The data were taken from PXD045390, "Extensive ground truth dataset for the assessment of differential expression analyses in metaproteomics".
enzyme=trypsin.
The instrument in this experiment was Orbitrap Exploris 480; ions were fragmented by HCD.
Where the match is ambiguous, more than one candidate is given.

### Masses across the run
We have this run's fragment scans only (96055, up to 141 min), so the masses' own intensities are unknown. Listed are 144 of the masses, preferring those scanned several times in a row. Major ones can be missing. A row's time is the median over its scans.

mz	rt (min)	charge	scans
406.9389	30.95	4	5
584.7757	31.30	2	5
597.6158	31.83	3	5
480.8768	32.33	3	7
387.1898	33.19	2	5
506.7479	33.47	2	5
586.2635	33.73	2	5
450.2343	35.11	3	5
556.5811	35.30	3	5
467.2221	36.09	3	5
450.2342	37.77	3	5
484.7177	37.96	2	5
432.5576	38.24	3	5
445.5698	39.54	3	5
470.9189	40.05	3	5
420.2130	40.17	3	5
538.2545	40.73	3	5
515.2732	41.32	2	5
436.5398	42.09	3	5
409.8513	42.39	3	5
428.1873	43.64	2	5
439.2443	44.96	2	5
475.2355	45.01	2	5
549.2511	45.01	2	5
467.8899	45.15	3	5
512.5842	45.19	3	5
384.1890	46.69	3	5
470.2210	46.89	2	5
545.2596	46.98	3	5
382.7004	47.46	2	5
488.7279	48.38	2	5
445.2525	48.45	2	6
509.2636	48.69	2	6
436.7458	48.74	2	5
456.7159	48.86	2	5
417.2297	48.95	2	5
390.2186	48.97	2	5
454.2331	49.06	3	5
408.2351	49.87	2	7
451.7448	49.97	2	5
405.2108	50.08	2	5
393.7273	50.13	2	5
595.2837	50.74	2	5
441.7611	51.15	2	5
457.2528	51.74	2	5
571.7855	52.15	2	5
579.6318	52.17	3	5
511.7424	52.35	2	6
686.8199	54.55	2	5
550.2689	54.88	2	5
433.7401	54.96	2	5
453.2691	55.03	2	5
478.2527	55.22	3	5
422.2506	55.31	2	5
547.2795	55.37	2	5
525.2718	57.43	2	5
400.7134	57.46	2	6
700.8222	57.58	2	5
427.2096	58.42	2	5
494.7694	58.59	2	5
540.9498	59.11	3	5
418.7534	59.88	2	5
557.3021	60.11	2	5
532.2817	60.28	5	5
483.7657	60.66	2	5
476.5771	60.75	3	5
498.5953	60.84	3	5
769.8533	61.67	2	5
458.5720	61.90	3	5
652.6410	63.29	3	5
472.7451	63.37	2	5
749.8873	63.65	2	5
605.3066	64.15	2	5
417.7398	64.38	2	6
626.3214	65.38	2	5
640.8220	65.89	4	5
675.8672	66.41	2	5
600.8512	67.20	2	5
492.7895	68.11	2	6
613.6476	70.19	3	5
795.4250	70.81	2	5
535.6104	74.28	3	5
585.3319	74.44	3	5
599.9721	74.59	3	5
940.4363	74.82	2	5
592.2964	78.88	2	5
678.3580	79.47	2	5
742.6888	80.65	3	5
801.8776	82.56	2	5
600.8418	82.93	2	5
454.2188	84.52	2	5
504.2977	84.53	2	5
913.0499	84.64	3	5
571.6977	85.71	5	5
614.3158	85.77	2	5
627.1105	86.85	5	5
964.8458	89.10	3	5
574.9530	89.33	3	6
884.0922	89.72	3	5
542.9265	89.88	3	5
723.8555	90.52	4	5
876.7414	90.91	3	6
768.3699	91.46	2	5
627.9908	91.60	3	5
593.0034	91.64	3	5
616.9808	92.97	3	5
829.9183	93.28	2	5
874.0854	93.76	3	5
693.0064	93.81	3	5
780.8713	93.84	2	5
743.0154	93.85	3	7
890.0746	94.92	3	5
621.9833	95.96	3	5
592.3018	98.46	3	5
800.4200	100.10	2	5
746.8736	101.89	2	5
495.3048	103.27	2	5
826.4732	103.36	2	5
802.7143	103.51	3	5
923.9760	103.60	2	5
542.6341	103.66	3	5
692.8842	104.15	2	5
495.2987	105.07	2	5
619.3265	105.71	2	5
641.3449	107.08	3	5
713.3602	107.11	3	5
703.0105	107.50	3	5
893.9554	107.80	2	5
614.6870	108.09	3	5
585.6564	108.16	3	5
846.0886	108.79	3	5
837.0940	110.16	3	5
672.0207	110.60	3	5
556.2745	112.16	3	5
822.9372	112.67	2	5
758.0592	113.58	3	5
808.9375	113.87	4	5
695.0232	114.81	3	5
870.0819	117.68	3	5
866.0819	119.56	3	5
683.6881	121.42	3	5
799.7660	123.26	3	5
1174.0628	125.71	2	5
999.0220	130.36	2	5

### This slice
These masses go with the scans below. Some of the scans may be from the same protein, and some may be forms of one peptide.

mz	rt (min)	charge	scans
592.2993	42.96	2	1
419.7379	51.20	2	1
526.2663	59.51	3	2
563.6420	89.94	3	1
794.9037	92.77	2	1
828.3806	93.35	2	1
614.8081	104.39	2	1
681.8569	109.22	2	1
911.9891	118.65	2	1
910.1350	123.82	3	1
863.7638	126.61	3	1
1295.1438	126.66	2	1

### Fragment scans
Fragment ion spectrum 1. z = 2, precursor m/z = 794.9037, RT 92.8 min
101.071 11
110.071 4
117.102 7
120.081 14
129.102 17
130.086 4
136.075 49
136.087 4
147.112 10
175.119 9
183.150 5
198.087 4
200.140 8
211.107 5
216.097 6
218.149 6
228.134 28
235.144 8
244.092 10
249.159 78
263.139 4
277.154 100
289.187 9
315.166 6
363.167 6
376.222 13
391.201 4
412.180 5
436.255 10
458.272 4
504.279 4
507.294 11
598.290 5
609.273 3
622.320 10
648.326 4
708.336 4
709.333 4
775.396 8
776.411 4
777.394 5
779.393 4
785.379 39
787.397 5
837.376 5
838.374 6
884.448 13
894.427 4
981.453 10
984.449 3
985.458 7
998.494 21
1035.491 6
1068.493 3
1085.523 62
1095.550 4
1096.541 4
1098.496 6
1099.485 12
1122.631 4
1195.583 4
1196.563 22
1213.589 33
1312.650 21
Proposed peptides:
1. LYVQSNVYDAFAAK: confident, 99%
Protein: Succinate-semialdehyde dehydrogenase [NAD(P)+] (gabD2, Q1MN63, Rhizobium johnstonii)
Ions assigned: immonium Q at 101.071, immonium F at 120.081, y1-18 at 129.102, y1-17 at 130.086, immonium Y at 136.075, y1 at 147.112, int(QS-18) at 198.087, y2-18 at 200.140, int(QS) at 216.097, y2 at 218.149, int(VQ) at 228.134, int(YV-28) at 235.144, a2 at 249.159, int(YV) at 263.139, b2 at 277.154, y3 at 289.187, int(VQS) at 315.166, b3 at 376.222, y4 at 436.255, b4 at 504.279, y5 at 507.294, y11-18^2 at 598.290, y6 at 622.320, y7 at 785.379, b7-17 at 787.397, y8 at 884.448, y9 at 998.494, y10-17 at 1068.493, y10 at 1085.523, y11-18 at 1195.583, y11-17 at 1196.563, y11 at 1213.589, y12 at 1312.650

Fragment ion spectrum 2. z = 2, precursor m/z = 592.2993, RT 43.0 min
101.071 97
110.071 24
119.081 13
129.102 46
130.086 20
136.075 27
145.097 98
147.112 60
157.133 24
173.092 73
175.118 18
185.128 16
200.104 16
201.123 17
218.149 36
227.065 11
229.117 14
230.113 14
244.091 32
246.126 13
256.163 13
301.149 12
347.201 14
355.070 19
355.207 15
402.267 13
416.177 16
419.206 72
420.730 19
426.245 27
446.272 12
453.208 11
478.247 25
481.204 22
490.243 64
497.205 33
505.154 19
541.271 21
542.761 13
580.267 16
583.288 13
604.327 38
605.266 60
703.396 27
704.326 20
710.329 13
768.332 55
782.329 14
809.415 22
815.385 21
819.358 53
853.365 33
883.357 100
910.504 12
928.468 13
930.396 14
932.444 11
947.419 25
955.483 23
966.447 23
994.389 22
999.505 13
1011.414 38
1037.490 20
Proposed peptides:
1. VEDHVSDALAK: confident, 99%
Protein: Succinate-semialdehyde dehydrogenase [NAD(P)+] (gabD2, Q1MN63, Rhizobium johnstonii)
Ions assigned: immonium H at 110.071, y1-18 at 129.102, y1-17 at 130.086, y1 at 147.112, a2 at 201.123, y2 at 218.149, b2 at 229.117, int(ALA) at 256.163, y4 at 402.267, y8^2 at 420.730, a4 at 453.208, y9^2 at 478.247, b4 at 481.204, y10^2 at 542.761, b5 at 580.267, prec-18^2 at 583.288, y6 at 604.327, y7 at 703.396, b7 at 782.329, b8 at 853.365, y9 at 955.483, b9 at 966.447, b10 at 1037.490
Looks chimeric with: TAQDYDAPM[Oxidation]R/2 at m/z 592.26, with b2 at 173.092, y1 at 175.118, b3 at 301.149, b4 at 416.177, y3 at 419.206, y4 at 490.243, y5 at 605.266, y6 at 768.332, y7 at 883.357, y8 at 1011.414

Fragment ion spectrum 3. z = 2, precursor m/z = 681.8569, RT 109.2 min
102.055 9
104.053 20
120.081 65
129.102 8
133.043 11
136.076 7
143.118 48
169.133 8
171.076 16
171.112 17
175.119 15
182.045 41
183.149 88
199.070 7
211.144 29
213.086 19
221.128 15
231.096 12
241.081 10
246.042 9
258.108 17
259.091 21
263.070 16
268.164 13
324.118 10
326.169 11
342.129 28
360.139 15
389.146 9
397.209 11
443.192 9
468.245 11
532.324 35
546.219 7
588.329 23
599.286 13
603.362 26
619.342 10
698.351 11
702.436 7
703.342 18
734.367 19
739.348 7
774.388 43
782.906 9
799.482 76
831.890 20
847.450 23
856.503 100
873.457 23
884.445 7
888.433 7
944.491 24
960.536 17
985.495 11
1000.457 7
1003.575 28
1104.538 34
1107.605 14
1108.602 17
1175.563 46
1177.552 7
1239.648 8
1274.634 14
Proposed peptides:
1. EETFGPVAPLFR: confident, 99%
Protein: Succinate-semialdehyde dehydrogenase [NAD(P)+] (gabD2, Q1MN63, Rhizobium johnstonii)
Ions assigned: a1 at 102.055, immonium F at 120.081, y1 at 175.119, a2 at 231.096, b2-18 at 241.081, b2 at 259.091, int(PVA) at 268.164, b3-18 at 342.129, b3 at 360.139, y4 at 532.324, b5-18 at 546.219, y5 at 603.362, y6 at 702.436, y7 at 799.482, y8 at 856.503, y9 at 1003.575
Looks chimeric with: DM[Oxidation]GGTPDLMFIIDTNKEK/3 at m/z 680.99, with b2 at 263.070, y5 at 619.342, y6 at 734.367, y7 at 847.450, y8 at 960.536, y9 at 1107.605

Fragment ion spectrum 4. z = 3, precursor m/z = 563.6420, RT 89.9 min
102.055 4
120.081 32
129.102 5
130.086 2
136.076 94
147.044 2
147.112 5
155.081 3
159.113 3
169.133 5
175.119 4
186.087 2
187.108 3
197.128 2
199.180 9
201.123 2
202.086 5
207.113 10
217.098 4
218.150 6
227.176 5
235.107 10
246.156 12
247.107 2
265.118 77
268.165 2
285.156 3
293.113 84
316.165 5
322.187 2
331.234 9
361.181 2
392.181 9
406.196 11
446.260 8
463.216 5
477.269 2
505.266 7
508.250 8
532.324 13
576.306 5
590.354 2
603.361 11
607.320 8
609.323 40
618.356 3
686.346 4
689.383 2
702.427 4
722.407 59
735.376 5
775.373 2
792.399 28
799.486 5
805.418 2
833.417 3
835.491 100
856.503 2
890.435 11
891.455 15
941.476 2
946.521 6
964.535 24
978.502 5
Compared with scan 3, this peptide measures about 326.20 Da heavier. Recurring here: that scan's y1, y4, y5, y6, y7 and y8. Shifted by that mass: that scan's b3 to 686.346 (b6 here).
Proposed peptides:
1. VAREETFGPVAPLFR: fairly confident, 90%
Protein: Succinate-semialdehyde dehydrogenase [NAD(P)+] (gabD2, Q1MN63, Rhizobium johnstonii)
Ions assigned: immonium E at 102.055, immonium F at 120.081, y1 at 175.119, y2 at 322.187, y4 at 532.324, y5 at 603.361, b6 at 686.346, y6 at 702.427, y7 at 799.486, a7 at 805.418, b7 at 833.417, y8 at 856.503, b8 at 890.435
Looks chimeric with: YEIIYDLAK/2 at m/z 564.30, with y1 at 147.112, y2 at 218.150, b2 at 293.113, y3 at 331.234, b3 at 406.196, y4 at 446.260, y5 at 609.323, y6 at 722.407, y7 at 835.491, y8 at 964.535

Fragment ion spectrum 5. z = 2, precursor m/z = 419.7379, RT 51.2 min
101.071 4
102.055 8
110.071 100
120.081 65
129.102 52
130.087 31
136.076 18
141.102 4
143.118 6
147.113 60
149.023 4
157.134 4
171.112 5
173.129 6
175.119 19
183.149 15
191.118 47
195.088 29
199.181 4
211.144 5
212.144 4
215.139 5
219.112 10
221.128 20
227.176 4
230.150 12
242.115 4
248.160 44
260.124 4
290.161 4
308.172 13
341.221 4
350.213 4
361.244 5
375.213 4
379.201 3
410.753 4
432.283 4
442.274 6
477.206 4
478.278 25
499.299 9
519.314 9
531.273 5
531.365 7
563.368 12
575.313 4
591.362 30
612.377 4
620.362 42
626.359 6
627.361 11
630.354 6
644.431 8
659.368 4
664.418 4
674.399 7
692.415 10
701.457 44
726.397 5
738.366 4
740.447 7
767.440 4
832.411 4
Proposed peptides:
1. AFTSALTK: confident, 99%
Protein: Succinate-semialdehyde dehydrogenase [NAD(P)+] (gabD2, Q1MN63, Rhizobium johnstonii)
Ions assigned: immonium F at 120.081, y1-18 at 129.102, y1-17 at 130.087, y1 at 147.113, a2 at 191.118, b2 at 219.112, y2-18 at 230.150, int(TSA-18) at 242.115, y2 at 248.160, int(TSA) at 260.124, y3 at 361.244, y7-18^2 at 375.213, y4 at 432.283, y5 at 519.314, y6 at 620.362
Looks chimeric with: HGLIGLTK/2 at m/z 419.76, with b2 at 195.088, b3 at 308.172, b5 at 478.278, b6 at 591.362, y6 at 644.431, y7 at 701.457

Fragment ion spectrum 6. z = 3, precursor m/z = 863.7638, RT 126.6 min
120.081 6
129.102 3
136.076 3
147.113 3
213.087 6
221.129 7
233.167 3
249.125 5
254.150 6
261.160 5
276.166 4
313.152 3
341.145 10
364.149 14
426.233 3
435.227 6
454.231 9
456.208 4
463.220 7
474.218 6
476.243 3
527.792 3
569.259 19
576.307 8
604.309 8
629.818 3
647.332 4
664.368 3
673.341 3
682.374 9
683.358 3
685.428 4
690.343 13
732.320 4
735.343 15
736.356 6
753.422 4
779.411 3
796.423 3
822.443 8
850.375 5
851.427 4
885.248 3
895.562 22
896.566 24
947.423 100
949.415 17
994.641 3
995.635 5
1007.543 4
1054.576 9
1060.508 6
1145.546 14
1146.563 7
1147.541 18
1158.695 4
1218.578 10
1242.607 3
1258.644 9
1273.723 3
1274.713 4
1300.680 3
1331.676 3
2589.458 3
Proposed peptides:
1. TFDVLNPATGELLASLPDMGAAETR: confident, 99%
Protein: Succinate-semialdehyde dehydrogenase [NAD(P)+] (gabD2, Q1MN63, Rhizobium johnstonii)
Ions assigned: immonium F at 120.081, int(PD) at 213.087, a2 at 221.129, b2 at 249.125, y2 at 276.166, b3 at 364.149, a4 at 435.227, int(PATGE) at 456.208, b4 at 463.220, y9^2 at 474.218, y4 at 476.243, b5 at 576.307, y6 at 604.309, b6 at 690.343, y7 at 735.343, y8 at 850.375, y9 at 947.423, y10 at 1060.508, b11 at 1145.546, y11 at 1147.541, y12 at 1218.578, b12 at 1258.644, y13 at 1331.676

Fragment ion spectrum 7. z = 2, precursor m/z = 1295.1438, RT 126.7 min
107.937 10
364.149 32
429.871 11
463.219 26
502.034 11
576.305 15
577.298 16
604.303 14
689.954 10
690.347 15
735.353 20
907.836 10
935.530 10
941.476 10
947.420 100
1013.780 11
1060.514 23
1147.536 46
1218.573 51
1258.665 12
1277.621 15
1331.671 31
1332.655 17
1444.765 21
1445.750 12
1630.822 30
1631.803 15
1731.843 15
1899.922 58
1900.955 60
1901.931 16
The same neutral mass as scan 6, at another charge and at about the same time. Shared peaks include that scan's b6, y6, y7, y9, y10, y11, y12 and y13.
Proposed peptides:
1. TFDVLNPATGELLASLPDMGAAETR: confident, 99%
Protein: Succinate-semialdehyde dehydrogenase [NAD(P)+] (gabD2, Q1MN63, Rhizobium johnstonii)
Ions assigned: b3 at 364.149, b4 at 463.219, b5 at 576.305, y6 at 604.303, b6 at 690.347, y7 at 735.353, b9-18 at 941.476, y9 at 947.420, y10 at 1060.514, y11 at 1147.536, y12 at 1218.573, y13 at 1331.671, y14 at 1444.765, y16 at 1630.822, y17 at 1731.843, y19 at 1899.922

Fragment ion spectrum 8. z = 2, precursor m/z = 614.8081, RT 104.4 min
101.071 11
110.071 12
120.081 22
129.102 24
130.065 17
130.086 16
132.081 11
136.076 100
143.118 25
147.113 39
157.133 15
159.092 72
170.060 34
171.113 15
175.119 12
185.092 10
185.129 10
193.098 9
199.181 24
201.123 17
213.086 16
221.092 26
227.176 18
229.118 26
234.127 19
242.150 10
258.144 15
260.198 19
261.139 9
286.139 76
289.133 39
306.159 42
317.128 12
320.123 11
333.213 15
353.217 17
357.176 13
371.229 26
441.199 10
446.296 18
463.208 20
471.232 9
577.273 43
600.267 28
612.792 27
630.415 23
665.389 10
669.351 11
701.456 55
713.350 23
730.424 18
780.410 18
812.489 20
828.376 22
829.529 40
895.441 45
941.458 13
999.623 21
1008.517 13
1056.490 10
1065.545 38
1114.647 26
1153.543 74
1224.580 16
Proposed peptides:
1. YGIDDYLEIK: confident, 99%
Protein: a variant or close relative of Succinate-semialdehyde dehydrogenase [NAD(P)+] (gabD2, Q1MN63, Rhizobium johnstonii)
Ions assigned: y1-18 at 129.102, y1-17 at 130.086, immonium Y at 136.076, y1 at 147.113, a2 at 193.098, b2 at 221.092, y2 at 260.198, int(GID) at 286.139, y3-18 at 371.229, y5 at 665.389, y6 at 780.410, y7 at 895.441, y8 at 1008.517, y9 at 1065.545
Looks chimeric with: WFDGIAPDLDLHC[Carbamidomethyl]QR/3 at m/z 614.96, with y1 at 175.119, y3 at 463.208, y4 at 600.267, y5 at 713.350, y6 at 828.376, y7 at 941.458, y8 at 1056.490, y9 at 1153.543, y10 at 1224.580

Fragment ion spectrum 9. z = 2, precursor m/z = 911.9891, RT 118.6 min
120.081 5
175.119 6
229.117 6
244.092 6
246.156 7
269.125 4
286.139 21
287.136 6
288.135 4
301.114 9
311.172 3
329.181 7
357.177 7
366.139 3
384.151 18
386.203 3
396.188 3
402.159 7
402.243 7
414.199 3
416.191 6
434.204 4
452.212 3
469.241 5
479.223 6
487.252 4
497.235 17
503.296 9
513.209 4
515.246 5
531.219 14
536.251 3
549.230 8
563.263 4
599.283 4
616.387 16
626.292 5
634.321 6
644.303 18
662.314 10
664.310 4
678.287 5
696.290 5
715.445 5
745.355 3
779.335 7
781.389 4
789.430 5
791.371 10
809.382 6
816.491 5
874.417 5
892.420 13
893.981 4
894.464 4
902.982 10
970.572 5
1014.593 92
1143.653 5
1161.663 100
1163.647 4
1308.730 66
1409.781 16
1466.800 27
Proposed peptides:
1. IDGAGTFFTPTVLTGVAR: confident, 99%
Protein: Succinate-semialdehyde dehydrogenase [NAD(P)+] (gabD2, Q1MN63, Rhizobium johnstonii)
Ions assigned: immonium F at 120.081, y1 at 175.119, b2 at 229.117, int(DGA) at 244.092, y2 at 246.156, b3 at 286.139, int(GAGT) at 287.136, int(DGAG) at 301.114, a4 at 329.181, b4 at 357.177, a5 at 386.203, b5-18 at 396.188, y4 at 402.243, b5 at 414.199, a6 at 487.252, b6-18 at 497.235, y5 at 503.296, b6 at 515.246, a7 at 634.321, b7-18 at 644.303, b7 at 662.314, y7 at 715.445, a8 at 781.389, b8-18 at 791.371, b8 at 809.382, y8 at 816.491, b9-18 at 892.420, prec-18^2 at 902.982, y10 at 1014.593, y11-18 at 1143.653, y11 at 1161.663, y12 at 1308.730, y13 at 1409.781, y14 at 1466.800

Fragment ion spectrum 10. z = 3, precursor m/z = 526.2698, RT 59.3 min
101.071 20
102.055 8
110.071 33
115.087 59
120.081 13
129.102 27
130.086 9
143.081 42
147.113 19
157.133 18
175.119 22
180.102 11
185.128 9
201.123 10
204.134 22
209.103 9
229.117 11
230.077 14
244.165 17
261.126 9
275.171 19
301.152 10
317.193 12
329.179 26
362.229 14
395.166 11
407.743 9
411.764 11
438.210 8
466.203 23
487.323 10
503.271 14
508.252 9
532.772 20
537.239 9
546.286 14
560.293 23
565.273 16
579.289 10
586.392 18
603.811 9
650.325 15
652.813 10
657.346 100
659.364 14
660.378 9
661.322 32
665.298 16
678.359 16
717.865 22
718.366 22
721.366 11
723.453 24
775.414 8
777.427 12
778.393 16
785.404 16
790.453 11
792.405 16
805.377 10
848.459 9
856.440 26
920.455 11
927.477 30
Proposed peptides:
1. AAIDAAHAAQPGWAAR: confident, 99%
Protein: Succinate-semialdehyde dehydrogenase [NAD(P)+] (gabD2, Q1MN63, Rhizobium johnstonii)
Ions assigned: immonium Q at 101.071, immonium H at 110.071, a2 at 115.087, b2 at 143.081, int(AI-28) at 157.133, y1 at 175.119, int(AI) at 185.128, int(ID-28) at 201.123, int(AH) at 209.103, int(ID) at 229.117, y3 at 317.193, y6^2 at 329.179, int(DAAH) at 395.166, y4 at 503.271, y10^2 at 532.772, y5 at 560.293, y12^2 at 603.811, b7 at 650.325, y13-17^2 at 652.813, y6 at 657.346, y13^2 at 661.322, y14^2 at 717.865, y14^2 13C at 718.366, b8 at 721.366, y7 at 785.404, b9 at 792.405, y8 at 856.440, b10 at 920.455, y9 at 927.477

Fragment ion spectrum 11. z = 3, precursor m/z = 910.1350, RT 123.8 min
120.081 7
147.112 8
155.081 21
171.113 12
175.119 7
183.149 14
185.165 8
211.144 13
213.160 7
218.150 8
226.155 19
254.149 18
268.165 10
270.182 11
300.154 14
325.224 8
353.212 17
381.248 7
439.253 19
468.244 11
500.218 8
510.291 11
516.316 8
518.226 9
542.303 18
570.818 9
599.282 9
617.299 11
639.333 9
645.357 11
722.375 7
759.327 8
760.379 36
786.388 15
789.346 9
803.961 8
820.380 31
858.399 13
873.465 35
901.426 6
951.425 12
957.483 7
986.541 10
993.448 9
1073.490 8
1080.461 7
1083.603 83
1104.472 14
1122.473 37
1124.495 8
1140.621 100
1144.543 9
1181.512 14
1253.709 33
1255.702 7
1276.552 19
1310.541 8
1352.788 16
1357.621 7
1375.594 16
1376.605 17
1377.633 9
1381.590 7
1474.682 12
Proposed peptides:
1. VAEMSVGDGFEPGVVIGPLIDEQGLAK at M+1: confident, 99%
Protein: Succinate-semialdehyde dehydrogenase [NAD(P)+] (gabD2, Q1MN63, Rhizobium johnstonii)
Ions assigned: immonium F at 120.081, y1 at 147.112, int(PG) at 155.081, b2 at 171.113, int(PL-28) at 183.149, int(VI-28) at 185.165, int(PL) at 211.144, int(VI) at 213.160, y2 at 218.150, int(PGV) at 254.149, int(IGP) at 268.165, int(VIG) at 270.182, b3 at 300.154, int(IGPL) at 381.248, int(PLID) at 439.253, b5-18 at 500.218, y5 at 516.316, b5 at 518.226, y10^2 at 542.303, y11^2 at 570.818, b6-18 at 599.282, b6 at 617.299, y6 at 645.357, y7 at 760.379, b8 at 789.346, y8 at 873.465, y9 at 986.541, b10 at 993.448, y10 at 1083.603, b11-18 at 1104.472, b11 at 1122.473, y11 at 1140.621, y12 at 1253.709, b13 at 1276.552, y13 at 1352.788, b14-18 at 1357.621, b14 at 1375.594, b14 13C at 1376.605, b15 at 1474.682

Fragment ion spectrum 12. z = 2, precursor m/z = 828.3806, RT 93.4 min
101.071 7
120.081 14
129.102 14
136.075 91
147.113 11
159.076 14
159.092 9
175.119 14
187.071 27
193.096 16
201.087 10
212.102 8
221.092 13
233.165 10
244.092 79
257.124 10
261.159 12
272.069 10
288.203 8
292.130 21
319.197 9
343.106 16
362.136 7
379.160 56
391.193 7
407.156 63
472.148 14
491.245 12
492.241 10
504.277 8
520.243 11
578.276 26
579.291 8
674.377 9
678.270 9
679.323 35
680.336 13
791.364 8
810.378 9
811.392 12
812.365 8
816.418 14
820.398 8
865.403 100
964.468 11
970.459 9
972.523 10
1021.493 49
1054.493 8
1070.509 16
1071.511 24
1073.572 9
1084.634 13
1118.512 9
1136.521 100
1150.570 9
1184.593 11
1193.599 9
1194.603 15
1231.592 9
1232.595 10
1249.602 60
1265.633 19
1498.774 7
Proposed peptides:
1. DAGYIDGVWTSGDATK: confident, 99%
Protein: Succinate-semialdehyde dehydrogenase [NAD(P)+] (gabD2, Q1MN63, Rhizobium johnstonii)
Ions assigned: y1-18 at 129.102, immonium Y at 136.075, y1 at 147.113, a2 at 159.076, immonium W at 159.092, b2 at 187.071, int(GY-28) at 193.096, int(GY) at 221.092, b3 at 244.092, int(AGY) at 292.130, y3 at 319.197, a4 at 379.160, b4 at 407.156, y5 at 491.245, a5 at 492.241, b5 at 520.243, y6 at 578.276, y7 at 679.323, y8 at 865.403, y9 at 964.468, y10 at 1021.493, y11-18 at 1118.512, y11 at 1136.521, y12-18 at 1231.592, y12-18 13C at 1232.595, y12 at 1249.602

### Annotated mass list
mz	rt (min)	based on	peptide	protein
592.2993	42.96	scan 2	VEDHVSDALAK	gabD2
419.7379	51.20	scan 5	AFTSALTK	gabD2
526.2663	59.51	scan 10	AAIDAAHAAQPGWAAR	gabD2
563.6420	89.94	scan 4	VAREETFGPVAPLFR	gabD2
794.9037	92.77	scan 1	LYVQSNVYDAFAAK	gabD2
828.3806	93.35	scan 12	DAGYIDGVWTSGDATK	gabD2
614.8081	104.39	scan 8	YGIDDYLEIK	a variant or close relative of gabD2
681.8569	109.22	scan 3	EETFGPVAPLFR	gabD2
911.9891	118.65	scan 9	IDGAGTFFTPTVLTGVAR	gabD2
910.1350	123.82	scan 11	VAEMSVGDGFEPGVVIGPLIDEQGLAK at M+1	gabD2
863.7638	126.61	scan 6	TFDVLNPATGELLASLPDMGAAETR	gabD2
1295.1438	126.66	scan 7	TFDVLNPATGELLASLPDMGAAETR	gabD2

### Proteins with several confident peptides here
- Scans 1, 2, 3, 4, 5, 6, 7, 8, 9, 10, 11 and 12: 11 peptides of Succinate-semialdehyde dehydrogenase [NAD(P)+] (gabD2, Q1MN63, Rhizobium johnstonii) or of its close relatives.